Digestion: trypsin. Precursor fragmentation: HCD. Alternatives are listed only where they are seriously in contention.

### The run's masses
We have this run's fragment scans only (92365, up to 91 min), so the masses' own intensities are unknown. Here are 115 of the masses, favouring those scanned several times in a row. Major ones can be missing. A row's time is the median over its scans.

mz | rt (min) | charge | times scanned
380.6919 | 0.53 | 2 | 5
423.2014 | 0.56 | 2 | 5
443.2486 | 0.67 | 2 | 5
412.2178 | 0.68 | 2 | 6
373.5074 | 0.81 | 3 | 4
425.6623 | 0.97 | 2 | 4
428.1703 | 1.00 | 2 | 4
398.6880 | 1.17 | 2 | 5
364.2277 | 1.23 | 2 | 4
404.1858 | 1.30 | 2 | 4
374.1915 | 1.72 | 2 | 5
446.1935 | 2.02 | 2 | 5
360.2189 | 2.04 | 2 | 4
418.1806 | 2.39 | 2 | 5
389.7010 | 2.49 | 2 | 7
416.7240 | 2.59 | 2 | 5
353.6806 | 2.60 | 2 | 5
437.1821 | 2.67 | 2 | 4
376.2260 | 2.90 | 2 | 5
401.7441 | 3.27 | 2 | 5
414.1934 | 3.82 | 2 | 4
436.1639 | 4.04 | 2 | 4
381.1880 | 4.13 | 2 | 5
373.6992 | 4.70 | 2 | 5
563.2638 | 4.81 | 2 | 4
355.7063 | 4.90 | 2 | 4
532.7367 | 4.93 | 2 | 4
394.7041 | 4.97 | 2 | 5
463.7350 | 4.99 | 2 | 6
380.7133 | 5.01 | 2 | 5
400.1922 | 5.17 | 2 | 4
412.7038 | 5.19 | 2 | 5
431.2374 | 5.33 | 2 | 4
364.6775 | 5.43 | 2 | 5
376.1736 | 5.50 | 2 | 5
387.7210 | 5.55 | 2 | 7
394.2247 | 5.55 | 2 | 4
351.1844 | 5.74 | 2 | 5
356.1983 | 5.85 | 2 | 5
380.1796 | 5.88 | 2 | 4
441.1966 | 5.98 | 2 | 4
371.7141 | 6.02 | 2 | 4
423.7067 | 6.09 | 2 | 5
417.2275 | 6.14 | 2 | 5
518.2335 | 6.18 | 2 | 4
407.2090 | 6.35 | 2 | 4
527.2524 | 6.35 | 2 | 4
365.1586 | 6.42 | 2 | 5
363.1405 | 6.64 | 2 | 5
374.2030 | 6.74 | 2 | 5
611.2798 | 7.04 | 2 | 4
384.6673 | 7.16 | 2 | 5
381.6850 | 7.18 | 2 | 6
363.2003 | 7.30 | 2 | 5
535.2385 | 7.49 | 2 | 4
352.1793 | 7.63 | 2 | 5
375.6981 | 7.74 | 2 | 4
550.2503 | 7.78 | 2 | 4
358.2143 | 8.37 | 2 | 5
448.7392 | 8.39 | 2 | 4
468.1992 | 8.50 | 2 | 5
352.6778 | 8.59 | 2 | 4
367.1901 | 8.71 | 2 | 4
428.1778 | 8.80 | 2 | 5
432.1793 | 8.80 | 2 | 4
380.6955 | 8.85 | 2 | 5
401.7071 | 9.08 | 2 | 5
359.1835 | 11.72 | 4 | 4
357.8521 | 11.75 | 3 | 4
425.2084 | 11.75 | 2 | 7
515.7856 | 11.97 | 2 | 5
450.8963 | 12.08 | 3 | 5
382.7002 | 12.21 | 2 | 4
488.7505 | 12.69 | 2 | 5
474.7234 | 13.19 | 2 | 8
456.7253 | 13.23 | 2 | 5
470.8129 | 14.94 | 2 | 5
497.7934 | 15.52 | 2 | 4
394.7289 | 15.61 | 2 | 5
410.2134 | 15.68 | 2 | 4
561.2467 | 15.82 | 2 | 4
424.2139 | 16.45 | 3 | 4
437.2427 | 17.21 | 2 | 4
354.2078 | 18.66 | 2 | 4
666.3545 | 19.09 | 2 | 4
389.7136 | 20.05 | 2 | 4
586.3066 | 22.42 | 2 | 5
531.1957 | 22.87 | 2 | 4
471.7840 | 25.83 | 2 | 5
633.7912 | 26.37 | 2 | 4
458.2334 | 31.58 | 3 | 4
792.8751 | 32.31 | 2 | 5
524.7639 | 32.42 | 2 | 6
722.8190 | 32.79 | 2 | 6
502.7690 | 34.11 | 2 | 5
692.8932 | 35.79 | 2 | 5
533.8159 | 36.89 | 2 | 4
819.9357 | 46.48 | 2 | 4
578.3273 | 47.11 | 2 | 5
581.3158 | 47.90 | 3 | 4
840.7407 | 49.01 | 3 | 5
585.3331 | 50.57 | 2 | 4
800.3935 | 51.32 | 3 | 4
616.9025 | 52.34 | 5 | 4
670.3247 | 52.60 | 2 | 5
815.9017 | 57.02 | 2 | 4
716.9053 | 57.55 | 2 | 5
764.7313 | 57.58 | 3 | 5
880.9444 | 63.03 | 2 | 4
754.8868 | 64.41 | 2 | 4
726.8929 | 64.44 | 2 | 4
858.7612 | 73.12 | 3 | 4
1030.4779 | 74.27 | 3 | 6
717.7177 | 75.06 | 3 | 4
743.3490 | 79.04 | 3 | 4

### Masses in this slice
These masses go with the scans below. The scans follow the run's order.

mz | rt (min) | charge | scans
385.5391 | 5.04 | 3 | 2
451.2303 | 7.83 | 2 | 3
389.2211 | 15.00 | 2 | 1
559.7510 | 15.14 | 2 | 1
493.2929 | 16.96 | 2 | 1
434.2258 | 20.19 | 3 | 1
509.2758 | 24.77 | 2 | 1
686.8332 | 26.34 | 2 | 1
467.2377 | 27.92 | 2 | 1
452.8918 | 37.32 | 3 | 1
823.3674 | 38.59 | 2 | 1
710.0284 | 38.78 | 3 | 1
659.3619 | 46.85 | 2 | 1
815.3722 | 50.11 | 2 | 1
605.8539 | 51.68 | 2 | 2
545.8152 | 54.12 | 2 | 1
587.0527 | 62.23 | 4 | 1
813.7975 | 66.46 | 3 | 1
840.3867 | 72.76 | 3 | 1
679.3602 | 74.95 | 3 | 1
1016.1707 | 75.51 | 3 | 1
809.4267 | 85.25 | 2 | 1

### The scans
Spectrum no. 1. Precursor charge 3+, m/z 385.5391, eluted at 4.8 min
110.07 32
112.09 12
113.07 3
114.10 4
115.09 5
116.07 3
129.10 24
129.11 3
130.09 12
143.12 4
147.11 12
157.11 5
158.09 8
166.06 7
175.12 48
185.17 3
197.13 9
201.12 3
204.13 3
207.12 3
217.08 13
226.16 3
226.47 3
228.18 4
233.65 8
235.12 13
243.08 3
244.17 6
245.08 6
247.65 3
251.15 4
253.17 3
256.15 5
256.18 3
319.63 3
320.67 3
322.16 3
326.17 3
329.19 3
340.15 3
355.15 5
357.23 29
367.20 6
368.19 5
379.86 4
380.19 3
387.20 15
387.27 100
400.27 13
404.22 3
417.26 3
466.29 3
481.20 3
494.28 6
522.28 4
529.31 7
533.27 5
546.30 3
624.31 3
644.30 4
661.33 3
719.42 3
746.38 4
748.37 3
Suggested sequence: RISHQEQTR
Reliability: firm, 99%
Explained peaks: y1 +R = 175.12; y3 +QT = 404.22; y4 +E = 533.27; y5 +Q = 661.33; b3 +RIS = 357.23; b4 +H = 494.28; b4++ = 247.65; y1-H2O = 157.11; y1-NH3 = 158.09; y3-NH3 = 387.20; y5-NH3 = 644.30; y5-H2O++ = 322.16; b2-NH3 = 253.17; a1 = 129.11; a4 = 466.29; precursor-NH3+++ = 379.86; imm. H = 110.07; imm. R-NH3 = 112.09

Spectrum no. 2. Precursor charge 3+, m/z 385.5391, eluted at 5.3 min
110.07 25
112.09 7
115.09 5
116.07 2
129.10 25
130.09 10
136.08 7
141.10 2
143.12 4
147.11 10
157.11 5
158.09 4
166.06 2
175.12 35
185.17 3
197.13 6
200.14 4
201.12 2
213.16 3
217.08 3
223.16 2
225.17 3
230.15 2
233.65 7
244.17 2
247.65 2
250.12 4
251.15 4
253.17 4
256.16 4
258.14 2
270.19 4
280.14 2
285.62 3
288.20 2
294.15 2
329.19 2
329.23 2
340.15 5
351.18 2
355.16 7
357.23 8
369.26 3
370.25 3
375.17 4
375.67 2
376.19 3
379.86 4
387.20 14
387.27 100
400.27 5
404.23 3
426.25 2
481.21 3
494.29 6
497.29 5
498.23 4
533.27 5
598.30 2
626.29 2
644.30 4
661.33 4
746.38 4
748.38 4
The same precursor as scan 1. Shared peaks include scan 1's b3, b4, b4++, y1, y3, y4 and y5.
Suggested sequence: RISHQEQTR
Reliability: firm, 99%
Explained peaks: y1 +R = 175.12; y3 +QT = 404.23; y4 +E = 533.27; y5 +Q = 661.33; b2 +RI = 270.19; b3 +S = 357.23; b4 +H = 494.29; b4++ = 247.65; b6++ +QE = 376.19; y1-H2O = 157.11; y1-NH3 = 158.09; y3-NH3 = 387.20; y5-NH3 = 644.30; b2-NH3 = 253.17; a3 = 329.23; precursor-NH3+++ = 379.86; imm. H = 110.07; imm. R-NH3 = 112.09

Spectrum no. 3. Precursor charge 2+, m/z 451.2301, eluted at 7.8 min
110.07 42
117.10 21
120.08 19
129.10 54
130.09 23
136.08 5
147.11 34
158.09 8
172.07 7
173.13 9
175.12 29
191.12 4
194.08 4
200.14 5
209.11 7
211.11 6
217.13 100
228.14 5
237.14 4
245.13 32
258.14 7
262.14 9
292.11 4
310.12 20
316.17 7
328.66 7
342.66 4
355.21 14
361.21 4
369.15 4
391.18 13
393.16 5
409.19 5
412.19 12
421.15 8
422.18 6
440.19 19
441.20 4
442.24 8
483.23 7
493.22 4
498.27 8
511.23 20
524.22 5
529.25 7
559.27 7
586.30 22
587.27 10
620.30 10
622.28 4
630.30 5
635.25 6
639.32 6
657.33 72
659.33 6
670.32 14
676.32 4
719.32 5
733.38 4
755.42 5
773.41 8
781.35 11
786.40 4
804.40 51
Suggested sequence: PFAGSSHAK
Reliability: firm, 99%
Explained peaks: y1 +K = 147.11; y3 +HA = 355.21; y4 +S = 442.24; y6 +GS = 586.30; y7 +A = 657.33; y8 +F = 804.40; b2 +PF = 245.13; b3 +A = 316.17; b7++ = 342.66; y1-H2O = 129.10; y1-NH3 = 130.09; y2-H2O = 200.14; y7-H2O = 639.32; y8-H2O = 786.40; b6-H2O = 529.25; a2 = 217.13; internal HA = 209.11; internal GSSH = 369.15; imm. H = 110.07; imm. F = 120.08

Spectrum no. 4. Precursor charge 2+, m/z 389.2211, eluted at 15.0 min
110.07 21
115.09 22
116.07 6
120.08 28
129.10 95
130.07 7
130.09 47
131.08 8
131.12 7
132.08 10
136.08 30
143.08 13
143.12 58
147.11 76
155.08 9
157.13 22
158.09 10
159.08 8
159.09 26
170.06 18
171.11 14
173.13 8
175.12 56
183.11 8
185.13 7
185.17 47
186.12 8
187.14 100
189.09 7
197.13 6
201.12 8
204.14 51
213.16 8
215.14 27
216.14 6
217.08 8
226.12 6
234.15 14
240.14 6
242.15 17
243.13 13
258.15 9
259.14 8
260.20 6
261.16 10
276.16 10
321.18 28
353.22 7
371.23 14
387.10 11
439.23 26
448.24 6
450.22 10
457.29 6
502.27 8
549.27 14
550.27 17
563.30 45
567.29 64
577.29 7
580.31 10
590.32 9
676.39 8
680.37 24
Suggested sequence: TLLESSK
Reliability: firm, 99%
Explained peaks: y1 +K = 147.11; y2 +S = 234.15; y3 +S = 321.18; y4 +E = 450.22; y5 +L = 563.30; y6 +L = 676.39; b2 +TL = 215.14; y1-H2O = 129.10; y1-NH3 = 130.09; y2-H2O = 216.14; b2-H2O = 197.13; a2 = 187.14

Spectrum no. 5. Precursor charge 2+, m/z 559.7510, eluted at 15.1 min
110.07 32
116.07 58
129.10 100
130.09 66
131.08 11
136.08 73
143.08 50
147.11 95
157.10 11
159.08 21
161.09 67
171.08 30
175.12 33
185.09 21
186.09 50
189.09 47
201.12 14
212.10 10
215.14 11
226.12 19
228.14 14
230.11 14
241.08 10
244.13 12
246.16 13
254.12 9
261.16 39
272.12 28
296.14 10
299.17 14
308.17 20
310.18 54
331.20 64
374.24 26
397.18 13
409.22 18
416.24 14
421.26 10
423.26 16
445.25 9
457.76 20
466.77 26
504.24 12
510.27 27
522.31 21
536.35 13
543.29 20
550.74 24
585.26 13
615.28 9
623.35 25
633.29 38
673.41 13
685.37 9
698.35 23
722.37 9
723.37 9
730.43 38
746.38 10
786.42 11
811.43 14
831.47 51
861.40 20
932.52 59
Suggested sequence: QEDIEEEAR
Reliability: good, 90%
Explained peaks: y1 +R = 175.12; y2 +A = 246.16; y4 +EE = 504.24; y5 +E = 633.29; y6 +I = 746.38; y7 +D = 861.40; y5-H2O = 615.28; b2-NH3 = 241.08; a2 = 230.11; precursor-H2O++ = 550.74

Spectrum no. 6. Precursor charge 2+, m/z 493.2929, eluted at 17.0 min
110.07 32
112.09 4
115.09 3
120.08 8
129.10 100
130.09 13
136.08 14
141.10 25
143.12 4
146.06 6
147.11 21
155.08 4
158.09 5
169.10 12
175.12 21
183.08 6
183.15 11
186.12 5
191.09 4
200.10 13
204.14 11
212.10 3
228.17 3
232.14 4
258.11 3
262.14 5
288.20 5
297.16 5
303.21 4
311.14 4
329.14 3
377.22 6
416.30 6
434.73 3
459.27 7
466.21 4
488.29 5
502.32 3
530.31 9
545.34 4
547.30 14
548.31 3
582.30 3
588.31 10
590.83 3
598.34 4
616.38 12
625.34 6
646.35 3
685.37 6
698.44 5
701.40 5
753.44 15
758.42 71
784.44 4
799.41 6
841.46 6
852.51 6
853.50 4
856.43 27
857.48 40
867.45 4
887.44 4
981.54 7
Suggested sequence: KVGIENIGR
Reliability: firm, 99%
Explained peaks: y1 +R = 175.12; y2 +G = 232.14; y4 +NI = 459.27; y5 +E = 588.31; y6 +I = 701.40; y7 +G = 758.42; b2 +KV = 228.17; y1-NH3 = 158.09; imm. R-NH3 = 112.09

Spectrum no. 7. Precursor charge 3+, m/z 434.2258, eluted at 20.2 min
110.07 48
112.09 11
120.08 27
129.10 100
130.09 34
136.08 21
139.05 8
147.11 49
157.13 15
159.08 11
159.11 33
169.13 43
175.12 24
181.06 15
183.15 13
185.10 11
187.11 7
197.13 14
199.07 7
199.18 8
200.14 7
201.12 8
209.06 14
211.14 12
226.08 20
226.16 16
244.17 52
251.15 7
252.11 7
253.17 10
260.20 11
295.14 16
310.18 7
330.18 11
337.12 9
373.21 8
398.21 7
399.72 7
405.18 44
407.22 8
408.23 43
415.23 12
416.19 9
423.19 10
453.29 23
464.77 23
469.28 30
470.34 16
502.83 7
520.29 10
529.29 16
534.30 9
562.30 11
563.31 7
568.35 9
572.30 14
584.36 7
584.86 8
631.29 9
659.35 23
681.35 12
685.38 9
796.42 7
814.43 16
Suggested sequence: ENEIRPFGNPK
Reliability: firm, 99%
Explained peaks: y1 +K = 147.11; y2 +P = 244.17; y4 +GN = 415.23; y5 +F = 562.30; y6 +P = 659.35; y6++ = 330.18; y7++ +R = 408.23; y8++ +I = 464.77; y9++ +E = 529.29; y1-H2O = 129.10; y1-NH3 = 130.09; y2-H2O = 226.16; y4-NH3 = 398.21; y7-NH3++ = 399.72; y9-H2O++ = 520.29; b2-H2O = 226.08; internal PFGN = 416.19; imm. R-NH3 = 112.09; imm. F = 120.08

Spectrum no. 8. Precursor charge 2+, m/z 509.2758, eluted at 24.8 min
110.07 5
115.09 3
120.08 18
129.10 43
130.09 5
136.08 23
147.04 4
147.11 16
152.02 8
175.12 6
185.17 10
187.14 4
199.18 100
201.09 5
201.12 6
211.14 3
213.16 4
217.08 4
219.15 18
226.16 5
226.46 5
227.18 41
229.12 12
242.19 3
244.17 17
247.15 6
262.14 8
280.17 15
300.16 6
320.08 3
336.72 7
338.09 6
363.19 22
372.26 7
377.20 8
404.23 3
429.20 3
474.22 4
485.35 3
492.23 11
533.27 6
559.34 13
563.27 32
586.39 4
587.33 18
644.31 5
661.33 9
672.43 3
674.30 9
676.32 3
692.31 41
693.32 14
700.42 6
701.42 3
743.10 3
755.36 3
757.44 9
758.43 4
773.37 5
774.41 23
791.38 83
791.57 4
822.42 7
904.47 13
Suggested sequence: LLVEAETDK
Reliability: firm, 99%
Explained peaks: y1 +K = 147.11; y2 +D = 262.14; y3 +T = 363.19; y4 +E = 492.23; y5 +A = 563.27; y6 +E = 692.31; y7 +V = 791.38; y8 +L = 904.47; b2 +LL = 227.18; y1-H2O = 129.10; y1-NH3 = 130.09; y4-H2O = 474.22; y6-H2O = 674.30; y7-H2O = 773.37; a2 = 199.18; internal LV-CO = 185.17; internal EA = 201.09; internal VE-CO = 201.12; internal LV = 213.16; internal TD = 217.08; internal VE = 229.12; internal VEA = 300.16; internal VEAE = 429.20

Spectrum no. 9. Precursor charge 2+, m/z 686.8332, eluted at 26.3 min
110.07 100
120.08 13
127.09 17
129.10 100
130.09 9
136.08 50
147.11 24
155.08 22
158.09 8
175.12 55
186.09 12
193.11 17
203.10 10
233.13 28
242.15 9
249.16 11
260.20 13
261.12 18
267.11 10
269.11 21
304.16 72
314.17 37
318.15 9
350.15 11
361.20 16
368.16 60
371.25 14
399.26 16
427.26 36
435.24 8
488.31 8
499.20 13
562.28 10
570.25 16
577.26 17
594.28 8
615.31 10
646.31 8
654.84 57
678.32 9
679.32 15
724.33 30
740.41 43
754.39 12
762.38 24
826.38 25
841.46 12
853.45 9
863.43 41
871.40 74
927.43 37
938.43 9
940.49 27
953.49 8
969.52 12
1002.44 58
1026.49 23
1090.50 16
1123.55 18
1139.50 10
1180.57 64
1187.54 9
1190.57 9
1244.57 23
Suggested sequence: KGPYTFEDM(+15.99)IR
Reliability: firm, 99%
Explained peaks: y1 +R = 175.12; y3 +M(+15.99)I = 435.24; y5 +ED = 679.32; y6 +F = 826.38; y7 +T = 927.43; y8 +Y = 1090.50; y9 +P = 1187.54; y9++ = 594.28; y10 +G = 1244.57; b8 = 938.43; y1-NH3 = 158.09; y5-CH4SO = 615.31; y6-CH4SO = 762.38; y7-CH4SO = 863.43; y8-CH4SO = 1026.49; y9-CH4SO = 1123.55; y9-CH4SO++ = 562.28; y10-CH4SO = 1180.57; precursor-CH4SO++ = 654.84; precursor-NH3++ = 678.32; imm. F = 120.08; imm. Y = 136.08
Likely co-fragmented peptide: TEHMFFASDER/2 at m/z 685.30, with y2 = 304.16; b3 = 368.16; b4 = 499.20; y5 = 577.26; y6 = 724.33; y7 = 871.40; y8 = 1002.44; y9 = 1139.50

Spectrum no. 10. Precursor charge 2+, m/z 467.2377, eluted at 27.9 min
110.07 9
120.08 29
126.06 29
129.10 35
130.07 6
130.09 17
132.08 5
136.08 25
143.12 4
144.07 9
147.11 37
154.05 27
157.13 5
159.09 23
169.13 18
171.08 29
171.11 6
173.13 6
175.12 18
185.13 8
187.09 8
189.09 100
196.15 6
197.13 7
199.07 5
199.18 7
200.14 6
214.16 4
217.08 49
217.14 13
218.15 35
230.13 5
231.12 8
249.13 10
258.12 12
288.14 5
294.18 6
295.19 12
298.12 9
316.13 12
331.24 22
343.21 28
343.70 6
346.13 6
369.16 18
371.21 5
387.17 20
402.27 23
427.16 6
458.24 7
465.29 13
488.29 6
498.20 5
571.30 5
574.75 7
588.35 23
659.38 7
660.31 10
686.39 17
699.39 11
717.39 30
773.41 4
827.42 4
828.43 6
Suggested sequence: SEEWALAK
Reliability: firm, 99%
Explained peaks: y1 +K = 147.11; y2 +A = 218.15; y3 +L = 331.24; y4 +A = 402.27; y5 +W = 588.35; y6 +E = 717.39; b2 +SE = 217.08; b3 +E = 346.13; y1-H2O = 129.10; y1-NH3 = 130.09; y2-H2O = 200.14; y6-H2O = 699.39; y7-H2O = 828.43; b2-H2O = 199.07; a2 = 189.09; internal AL-CO = 157.13; internal AL = 185.13; internal WA-CO = 230.13; internal WA = 258.12; internal EW-CO = 288.14; internal EW-H2O = 298.12; internal EW = 316.13; internal EWA-H2O = 369.16; internal WAL = 371.21; internal EWA = 387.17; imm. W = 159.09

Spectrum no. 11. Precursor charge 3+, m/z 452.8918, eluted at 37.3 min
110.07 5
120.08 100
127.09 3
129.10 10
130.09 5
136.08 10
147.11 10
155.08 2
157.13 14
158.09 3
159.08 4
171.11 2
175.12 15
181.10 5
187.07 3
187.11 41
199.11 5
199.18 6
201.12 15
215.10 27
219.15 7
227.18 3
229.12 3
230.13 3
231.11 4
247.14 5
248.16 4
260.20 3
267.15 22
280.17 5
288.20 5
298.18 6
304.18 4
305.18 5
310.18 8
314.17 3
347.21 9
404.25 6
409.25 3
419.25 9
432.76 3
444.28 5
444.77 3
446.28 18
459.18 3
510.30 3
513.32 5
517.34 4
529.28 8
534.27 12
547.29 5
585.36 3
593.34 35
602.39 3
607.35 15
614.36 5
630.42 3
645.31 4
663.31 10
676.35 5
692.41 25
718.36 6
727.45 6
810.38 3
Relative to scan 9, this peptide measures about 16.00 Da lighter. The peaks in common include scan 9's y1. Moved by the same mass: scan 9's y3 to 419.25, y5 to 663.31, y6 to 810.38.
Suggested sequence: KGPYTFEDMIR
Reliability: firm, 99%
Explained peaks: y1 +R = 175.12; y2 +I = 288.20; y3 +M = 419.25; y4 +D = 534.27; y5 +E = 663.31; y6 +F = 810.38; b5 = 547.29; y1-NH3 = 158.09; y5-H2O = 645.31; b5-H2O = 529.28; b6-H2O = 676.35; imm. F = 120.08; imm. Y = 136.08

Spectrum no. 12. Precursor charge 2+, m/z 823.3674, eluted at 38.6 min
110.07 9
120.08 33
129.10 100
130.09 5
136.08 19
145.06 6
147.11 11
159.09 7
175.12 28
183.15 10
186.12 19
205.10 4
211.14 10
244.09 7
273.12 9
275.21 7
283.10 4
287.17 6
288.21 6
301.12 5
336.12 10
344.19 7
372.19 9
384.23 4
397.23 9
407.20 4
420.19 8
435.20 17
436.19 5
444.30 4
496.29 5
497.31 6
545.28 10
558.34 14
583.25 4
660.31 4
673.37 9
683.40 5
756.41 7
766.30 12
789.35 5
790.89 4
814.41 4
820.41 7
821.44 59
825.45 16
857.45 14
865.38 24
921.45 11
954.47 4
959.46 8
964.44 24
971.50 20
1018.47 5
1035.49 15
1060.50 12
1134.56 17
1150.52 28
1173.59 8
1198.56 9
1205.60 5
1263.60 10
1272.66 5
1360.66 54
Suggested sequence: FGN(+0.98)GAYNTM(+15.99)DNGVLR
Reliability: good, 90%
Explained peaks: y1 +R = 175.12; y2 +L = 288.21; y4 +GV = 444.30; y5 +N = 558.34; y6 +D = 673.37; y7 +M(+15.99) = 820.41; y8 +T = 921.45; y9 +N = 1035.49; y10 +Y = 1198.56; b2 +FG = 205.10; y7-CH4SO = 756.41; y8-CH4SO = 857.45; y9-CH4SO = 971.50; y9-NH3 = 1018.47; y10-CH4SO = 1134.56; y11-CH4SO = 1205.60; imm. F = 120.08; imm. Y = 136.08

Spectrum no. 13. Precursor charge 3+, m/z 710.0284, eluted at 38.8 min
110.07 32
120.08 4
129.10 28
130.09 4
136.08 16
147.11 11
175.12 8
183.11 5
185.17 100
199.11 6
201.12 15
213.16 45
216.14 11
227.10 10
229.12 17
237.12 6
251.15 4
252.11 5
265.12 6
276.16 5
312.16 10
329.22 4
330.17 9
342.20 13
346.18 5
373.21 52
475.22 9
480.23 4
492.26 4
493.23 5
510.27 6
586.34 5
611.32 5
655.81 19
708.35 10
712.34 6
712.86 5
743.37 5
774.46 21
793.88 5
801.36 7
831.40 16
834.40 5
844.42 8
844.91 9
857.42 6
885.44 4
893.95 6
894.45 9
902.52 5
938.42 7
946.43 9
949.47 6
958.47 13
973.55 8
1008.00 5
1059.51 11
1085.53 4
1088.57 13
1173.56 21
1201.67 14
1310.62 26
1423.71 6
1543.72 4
Suggested sequence: IVEVTYIHNLDGYTHPEK
Reliability: firm, 99%
Explained peaks: y1 +K = 147.11; y2 +E = 276.16; y3 +P = 373.21; y4 +H = 510.27; y5 +T = 611.32; y7 +GY = 831.40; y8 +D = 946.43; y9 +L = 1059.51; y10 +N = 1173.56; y11 +H = 1310.62; y11++ = 655.81; y12 +I = 1423.71; y13++ +Y = 793.88; y14++ +T = 844.42; y15++ +V = 893.95; y16++ +E = 958.47; y17++ +V = 1008.00; b2 +IV = 213.16; b3 +E = 342.20; y1-H2O = 129.10; y1-NH3 = 130.09; y4-H2O = 492.26; y15-NH3++ = 885.44; y16-H2O++ = 949.47; a2 = 185.17; internal VT-H2O = 183.11; internal PE-CO = 199.11; internal VT = 201.12; internal PE = 227.10; internal VE = 229.12; internal TY-CO = 237.12; internal IH = 251.15; internal HN = 252.11; internal TY = 265.12; internal EVT-H2O = 312.16; internal EVT = 330.17; internal EVTY = 493.23; imm. H = 110.07; imm. Y = 136.08; y14++ 13C = 844.91; y15++ 13C = 894.45
Likely co-fragmented peptide: SKLDAQPELFIR/2 at m/z 708.90, with y1 = 175.12; b2 = 216.14; b3 = 329.22; y6 = 774.46; y7 = 902.52; y8 = 973.55; y9 = 1088.57; y10 = 1201.67

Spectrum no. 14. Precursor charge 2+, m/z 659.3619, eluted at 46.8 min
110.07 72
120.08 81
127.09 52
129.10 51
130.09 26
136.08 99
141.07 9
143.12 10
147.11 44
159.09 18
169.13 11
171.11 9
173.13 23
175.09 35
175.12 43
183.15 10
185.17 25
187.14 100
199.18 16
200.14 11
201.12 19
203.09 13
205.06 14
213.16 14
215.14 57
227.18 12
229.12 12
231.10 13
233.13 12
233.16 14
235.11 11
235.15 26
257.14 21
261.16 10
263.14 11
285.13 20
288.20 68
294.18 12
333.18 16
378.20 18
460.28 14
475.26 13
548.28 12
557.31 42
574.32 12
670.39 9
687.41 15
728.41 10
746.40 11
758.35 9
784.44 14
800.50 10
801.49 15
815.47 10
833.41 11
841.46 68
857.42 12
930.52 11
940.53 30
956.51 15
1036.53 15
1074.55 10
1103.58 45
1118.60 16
Suggested sequence: TIYVGNLPGDIR
Reliability: fair, 75%
Other contenders: TLYVGNLPGDIR (speculative, 20%)
Explained peaks for the first candidate: y1 +R = 175.12; y2 +I = 288.20; y5 +PGD = 557.31; y6 +L = 670.39; y7 +N = 784.44; y8 +G = 841.46; y9 +V = 940.53; y10 +Y = 1103.58; b2 +TI = 215.14; b3 +Y = 378.20; a2 = 187.14; imm. Y = 136.08

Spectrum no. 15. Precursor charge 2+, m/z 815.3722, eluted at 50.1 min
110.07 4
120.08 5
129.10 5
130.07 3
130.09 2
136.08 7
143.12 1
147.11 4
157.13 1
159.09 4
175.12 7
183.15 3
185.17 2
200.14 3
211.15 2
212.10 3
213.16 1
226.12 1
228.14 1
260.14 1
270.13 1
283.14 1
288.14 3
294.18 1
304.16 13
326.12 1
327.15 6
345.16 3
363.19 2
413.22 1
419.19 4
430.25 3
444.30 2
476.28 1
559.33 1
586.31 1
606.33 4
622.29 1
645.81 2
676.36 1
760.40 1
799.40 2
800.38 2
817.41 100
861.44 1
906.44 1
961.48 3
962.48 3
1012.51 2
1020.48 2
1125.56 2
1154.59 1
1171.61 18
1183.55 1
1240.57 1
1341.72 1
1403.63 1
Suggested sequence: FGNGAYNTMDN(+0.98)GVLR
Reliability: fair, 80%
Other contenders: other (speculative, 20%)
Explained peaks: y1 +R = 175.12; y4 +GVL = 444.30; y5 +N(+0.98) = 559.33; y8 +TMD = 906.44; y9 +N = 1020.48; y10 +Y = 1183.55; imm. F = 120.08; imm. Y = 136.08

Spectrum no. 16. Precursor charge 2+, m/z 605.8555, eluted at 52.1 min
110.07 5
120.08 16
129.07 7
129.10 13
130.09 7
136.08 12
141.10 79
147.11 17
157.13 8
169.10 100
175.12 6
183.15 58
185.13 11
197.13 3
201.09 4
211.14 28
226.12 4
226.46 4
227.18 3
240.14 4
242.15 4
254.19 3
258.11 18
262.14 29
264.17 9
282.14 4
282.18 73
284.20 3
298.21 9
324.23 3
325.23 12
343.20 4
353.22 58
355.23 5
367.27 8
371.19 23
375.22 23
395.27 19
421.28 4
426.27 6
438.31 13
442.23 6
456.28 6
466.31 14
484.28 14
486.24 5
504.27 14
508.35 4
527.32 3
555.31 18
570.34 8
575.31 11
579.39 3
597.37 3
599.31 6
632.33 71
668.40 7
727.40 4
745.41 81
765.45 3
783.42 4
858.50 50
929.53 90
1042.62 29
Suggested sequence: APIAILGAEIDK
Reliability: firm, 99%
Explained peaks: y1 +K = 147.11; y2 +D = 262.14; y3 +I = 375.22; y4 +E = 504.27; y6 +GA = 632.33; y7 +L = 745.41; y8 +I = 858.50; y9 +A = 929.53; y10 +I = 1042.62; y11++ +P = 570.34; b2 +AP = 169.10; b3 +I = 282.18; b4 +A = 353.22; b5 +I = 466.31; b6 +L = 579.39; y1-H2O = 129.10; y1-NH3 = 130.09; y7-H2O = 727.40; b3-H2O = 264.17; a2 = 141.10; a3 = 254.19; a4 = 325.23; a5 = 438.31; internal GA = 129.07; internal IA-CO = 157.13; internal PI-CO = 183.15; internal IA = 185.13; internal AE = 201.09; internal PI = 211.14; internal IL = 227.18; internal LGA = 242.15; internal GAE = 258.11; internal ILG = 284.20; internal IAI = 298.21; internal AILG = 355.23; internal LGAE = 371.19; internal PIAI = 395.27; internal PIAIL = 508.35

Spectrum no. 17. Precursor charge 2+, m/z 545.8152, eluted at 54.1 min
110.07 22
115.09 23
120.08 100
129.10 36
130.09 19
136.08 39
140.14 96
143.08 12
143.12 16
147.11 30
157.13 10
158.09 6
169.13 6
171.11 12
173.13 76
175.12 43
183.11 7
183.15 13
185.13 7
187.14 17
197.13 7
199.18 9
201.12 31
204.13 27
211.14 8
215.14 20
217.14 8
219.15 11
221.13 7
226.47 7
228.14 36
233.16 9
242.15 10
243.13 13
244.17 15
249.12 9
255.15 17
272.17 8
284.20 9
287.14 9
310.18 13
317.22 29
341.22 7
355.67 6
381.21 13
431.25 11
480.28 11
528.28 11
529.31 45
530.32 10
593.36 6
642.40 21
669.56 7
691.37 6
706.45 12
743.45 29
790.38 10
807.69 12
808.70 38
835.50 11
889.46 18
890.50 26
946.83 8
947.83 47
Suggested sequence: SLFTIGSLPR
Reliability: firm, 99%
Explained peaks: y1 +R = 175.12; y2 +P = 272.17; y5 +GSL = 529.31; y6 +I = 642.40; y7 +T = 743.45; y8 +F = 890.50; b2 +SL = 201.12; y1-NH3 = 158.09; y2-NH3 = 255.15; b2-H2O = 183.11; a2 = 173.13; imm. F = 120.08
Likely co-fragmented peptide: AALELLVAYK/2 at m/z 545.83, with b2 = 143.08; y1 = 147.11; y2 = 310.18; y3 = 381.21; y4 = 480.28; y6 = 706.45; y7 = 835.50

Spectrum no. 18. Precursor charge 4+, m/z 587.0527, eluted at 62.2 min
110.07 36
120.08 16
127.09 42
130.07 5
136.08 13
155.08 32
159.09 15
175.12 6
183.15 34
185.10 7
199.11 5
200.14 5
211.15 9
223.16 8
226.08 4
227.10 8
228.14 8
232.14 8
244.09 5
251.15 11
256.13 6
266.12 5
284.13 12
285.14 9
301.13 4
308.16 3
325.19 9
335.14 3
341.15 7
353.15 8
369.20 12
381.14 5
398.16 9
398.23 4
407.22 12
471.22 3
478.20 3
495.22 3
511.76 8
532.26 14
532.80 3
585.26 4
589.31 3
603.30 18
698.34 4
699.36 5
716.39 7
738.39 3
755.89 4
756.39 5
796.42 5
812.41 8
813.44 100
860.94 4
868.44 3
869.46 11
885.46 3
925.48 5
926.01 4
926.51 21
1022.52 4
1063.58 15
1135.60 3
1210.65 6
Suggested sequence: GPENPINLNWFHLPIAYHGR
Reliability: firm, 99%
Explained peaks: y1 +R = 175.12; y2 +G = 232.14; y3 +H = 369.20; y3++ = 185.10; y4 +Y = 532.26; y5 +A = 603.30; y6 +I = 716.39; y7 +P = 813.44; y7++ = 407.22; y8 +L = 926.51; y9 +H = 1063.58; y10 +F = 1210.65; y12++ +NW = 755.89; y14++ +NL = 869.46; y15++ +I = 926.01; b2 +GP = 155.08; b3 +E = 284.13; b4 +N = 398.16; b5 +P = 495.22; y6-NH3 = 699.36; y7-NH3 = 796.42; y14-NH3++ = 860.94; y19-H2O++ = 1135.60; b3-H2O = 266.12; b4-NH3 = 381.14; b5-NH3 = 478.20; a2 = 127.09; a3 = 256.13; internal PI-CO = 183.15; internal PE-CO = 199.11; internal IN-CO = 200.14; internal PI = 211.15; internal HL-CO = 223.16; internal EN-H2O = 226.08; internal PE = 227.10; internal IN = 228.14; internal EN = 244.09; internal HL = 251.15; internal FH = 285.14; internal NW = 301.13; internal NPI = 325.19; internal PEN = 341.15; internal WFH = 471.22; internal NWFH = 585.26; internal PINLNW = 738.39; imm. H = 110.07; imm. F = 120.08; imm. Y = 136.08; imm. W = 159.09; y12++ 13C = 756.39

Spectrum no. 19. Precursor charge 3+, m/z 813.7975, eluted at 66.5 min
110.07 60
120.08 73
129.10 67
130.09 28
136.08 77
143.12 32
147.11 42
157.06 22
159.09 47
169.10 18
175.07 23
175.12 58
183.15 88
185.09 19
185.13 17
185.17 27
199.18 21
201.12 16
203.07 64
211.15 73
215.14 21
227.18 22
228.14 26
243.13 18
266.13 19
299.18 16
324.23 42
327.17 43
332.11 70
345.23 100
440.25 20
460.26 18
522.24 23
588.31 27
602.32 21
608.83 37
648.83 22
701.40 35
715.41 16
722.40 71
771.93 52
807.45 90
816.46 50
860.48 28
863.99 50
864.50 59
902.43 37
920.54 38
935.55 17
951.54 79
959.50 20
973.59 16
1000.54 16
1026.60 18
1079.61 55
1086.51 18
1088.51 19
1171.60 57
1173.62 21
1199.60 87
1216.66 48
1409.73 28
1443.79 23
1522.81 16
Suggested sequence: RVAVSSLLAVGAVHQHLVANLER
Reliability: good, 90%
Explained peaks: y1 +R = 175.12; y6 = 701.40; y8 +HL = 951.54; y9 +Q = 1079.61; y10 +H = 1216.66; y10++ = 608.83; y13 +GAV = 1443.79; y13++ = 722.40; y14++ +V = 771.93; y15++ +A = 807.45; y16++ +L = 863.99; y17++ +L = 920.54; b2-NH3++ = 120.08; internal AVG = 228.14; internal ANL = 299.18; imm. H = 110.07; y16++ 13C = 864.50

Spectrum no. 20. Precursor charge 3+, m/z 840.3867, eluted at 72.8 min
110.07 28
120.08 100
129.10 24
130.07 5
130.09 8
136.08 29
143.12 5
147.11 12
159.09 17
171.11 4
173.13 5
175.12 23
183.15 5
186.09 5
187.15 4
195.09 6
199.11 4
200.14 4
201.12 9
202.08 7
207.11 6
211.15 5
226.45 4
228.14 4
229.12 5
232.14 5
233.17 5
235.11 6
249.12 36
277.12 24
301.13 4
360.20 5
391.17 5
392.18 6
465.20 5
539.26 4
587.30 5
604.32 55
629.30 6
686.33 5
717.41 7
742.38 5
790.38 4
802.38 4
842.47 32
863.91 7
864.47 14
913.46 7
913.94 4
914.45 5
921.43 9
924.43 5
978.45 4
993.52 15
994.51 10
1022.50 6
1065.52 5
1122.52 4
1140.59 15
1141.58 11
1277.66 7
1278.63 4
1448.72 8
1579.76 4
Suggested sequence: FENSSIDFMGNHFEFIPFGAGR
Reliability: firm, 99%
Explained peaks: y1 +R = 175.12; y2 +G = 232.14; y4 +GA = 360.20; y6 +PF = 604.32; y7 +I = 717.41; y9 +EF = 993.52; y10 +F = 1140.59; y11 +H = 1277.66; y13 +GN = 1448.72; y14 +M = 1579.76; y14++ = 790.38; y15++ +F = 863.91; y16++ +D = 921.43; b2 +FE = 277.12; b3 +N = 391.17; y6-NH3 = 587.30; a2 = 249.12; internal SI-CO = 173.13; internal IP-CO = 183.15; internal SI = 201.12; internal NS = 202.08; internal IP = 211.15; internal ID = 229.12; imm. H = 110.07; imm. F = 120.08

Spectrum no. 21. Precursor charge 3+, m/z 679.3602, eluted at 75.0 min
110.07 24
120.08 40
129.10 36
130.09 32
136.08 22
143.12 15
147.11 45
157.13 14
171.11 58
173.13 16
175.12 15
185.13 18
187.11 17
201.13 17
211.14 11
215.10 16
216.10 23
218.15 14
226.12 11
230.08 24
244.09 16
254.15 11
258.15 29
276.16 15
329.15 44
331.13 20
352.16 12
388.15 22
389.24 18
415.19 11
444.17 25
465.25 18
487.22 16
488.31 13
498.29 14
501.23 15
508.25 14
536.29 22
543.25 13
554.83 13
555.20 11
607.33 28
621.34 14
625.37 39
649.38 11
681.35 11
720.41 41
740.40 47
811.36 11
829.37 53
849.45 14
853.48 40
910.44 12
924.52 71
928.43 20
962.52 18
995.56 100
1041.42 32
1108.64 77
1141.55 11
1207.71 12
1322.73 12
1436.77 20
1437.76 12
Suggested sequence: IGSQDVNDVLAAIDHVIEK
Reliability: fair, 70%
Other contenders: IGSQDVNDVLAALDHVIEK (speculative, 30%)
Explained peaks for the first candidate: y1 +K = 147.11; y2 +E = 276.16; y3 +I = 389.24; y4 +V = 488.31; y5 +H = 625.37; y6 +D = 740.40; y7 +I = 853.48; y8 +A = 924.52; y9 +A = 995.56; y10 +L = 1108.64; y10++ = 554.83; y11 +V = 1207.71; y12 +D = 1322.73; y13 +N = 1436.77; b2 +IG = 171.11; b3 +S = 258.15; b5 +QD = 501.23; b8 +VND = 829.37; b9 +V = 928.43; y1-H2O = 129.10; y1-NH3 = 130.09; b8-H2O = 811.36; b9-H2O = 910.44; a2 = 143.12; internal LA-CO = 157.13; internal LA = 185.13; internal DV-CO = 187.11; internal DV = 215.10; internal SQ = 216.10; internal ND = 230.08; internal QD = 244.09; internal DVN = 329.15; internal SQD = 331.13; internal DHV = 352.16; internal GSQD = 388.15; internal DVND = 444.17; internal IDHV = 465.25; imm. H = 110.07

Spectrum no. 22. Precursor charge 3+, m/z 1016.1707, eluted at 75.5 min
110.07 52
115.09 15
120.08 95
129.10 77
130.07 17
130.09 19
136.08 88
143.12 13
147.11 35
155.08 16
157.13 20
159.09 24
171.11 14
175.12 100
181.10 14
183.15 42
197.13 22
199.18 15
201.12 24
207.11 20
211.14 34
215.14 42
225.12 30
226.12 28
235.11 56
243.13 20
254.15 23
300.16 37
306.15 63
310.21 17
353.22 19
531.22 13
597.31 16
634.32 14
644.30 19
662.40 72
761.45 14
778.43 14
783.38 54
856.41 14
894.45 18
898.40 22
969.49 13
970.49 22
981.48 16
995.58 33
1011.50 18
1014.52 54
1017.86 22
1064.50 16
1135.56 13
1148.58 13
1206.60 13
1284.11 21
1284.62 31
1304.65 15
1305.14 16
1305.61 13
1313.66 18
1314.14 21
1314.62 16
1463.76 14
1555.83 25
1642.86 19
Suggested sequence: no reliable match

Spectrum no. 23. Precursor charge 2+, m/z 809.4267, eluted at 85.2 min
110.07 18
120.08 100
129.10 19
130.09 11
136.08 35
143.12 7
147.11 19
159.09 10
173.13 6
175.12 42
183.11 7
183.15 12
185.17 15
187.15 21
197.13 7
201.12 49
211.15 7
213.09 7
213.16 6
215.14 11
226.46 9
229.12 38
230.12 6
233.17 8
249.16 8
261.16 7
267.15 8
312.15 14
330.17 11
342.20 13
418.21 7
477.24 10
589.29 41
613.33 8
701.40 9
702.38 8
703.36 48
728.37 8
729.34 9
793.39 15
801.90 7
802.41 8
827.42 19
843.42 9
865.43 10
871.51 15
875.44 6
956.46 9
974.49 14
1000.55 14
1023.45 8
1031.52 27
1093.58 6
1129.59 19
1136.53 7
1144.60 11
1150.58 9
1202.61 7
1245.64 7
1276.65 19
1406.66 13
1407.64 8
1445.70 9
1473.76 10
Suggested sequence: DLLFEEGLENVIAR
Reliability: firm, 99%
Explained peaks: y1 +R = 175.12; y6 = 701.40; y8 +GL = 871.51; y9 +E = 1000.55; y10 +E = 1129.59; y11 +F = 1276.65; b2 +DL = 229.12; b3 +L = 342.20; a2 = 201.12; imm. F = 120.08

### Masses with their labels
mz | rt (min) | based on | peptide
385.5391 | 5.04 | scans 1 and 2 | RISHQEQTR
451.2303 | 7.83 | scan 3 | PFAGSSHAK
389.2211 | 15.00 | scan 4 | TLLESSK
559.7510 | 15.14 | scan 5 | QEDIEEEAR
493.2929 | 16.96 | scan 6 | KVGIENIGR
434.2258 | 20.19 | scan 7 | ENEIRPFGNPK
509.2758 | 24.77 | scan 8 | LLVEAETDK
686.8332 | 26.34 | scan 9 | KGPYTFEDM(+15.99)IR
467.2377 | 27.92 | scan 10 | SEEWALAK
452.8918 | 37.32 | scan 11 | KGPYTFEDMIR
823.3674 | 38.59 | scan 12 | FGN(+0.98)GAYNTM(+15.99)DNGVLR
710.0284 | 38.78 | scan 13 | IVEVTYIHNLDGYTHPEK
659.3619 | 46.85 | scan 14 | TIYVGNLPGDIR (I or L uncertain)
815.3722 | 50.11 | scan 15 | FGNGAYNTMDN(+0.98)GVLR (uncertain)
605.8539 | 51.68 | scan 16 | APIAILGAEIDK
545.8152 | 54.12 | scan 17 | SLFTIGSLPR
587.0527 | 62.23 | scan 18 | GPENPINLNWFHLPIAYHGR
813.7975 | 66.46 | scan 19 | RVAVSSLLAVGAVHQHLVANLER
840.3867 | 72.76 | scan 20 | FENSSIDFMGNHFEFIPFGAGR
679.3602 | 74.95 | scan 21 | IGSQDVNDVLAAIDHVIEK (I or L uncertain)
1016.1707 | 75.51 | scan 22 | unlabelled
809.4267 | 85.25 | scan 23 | DLLFEEGLENVIAR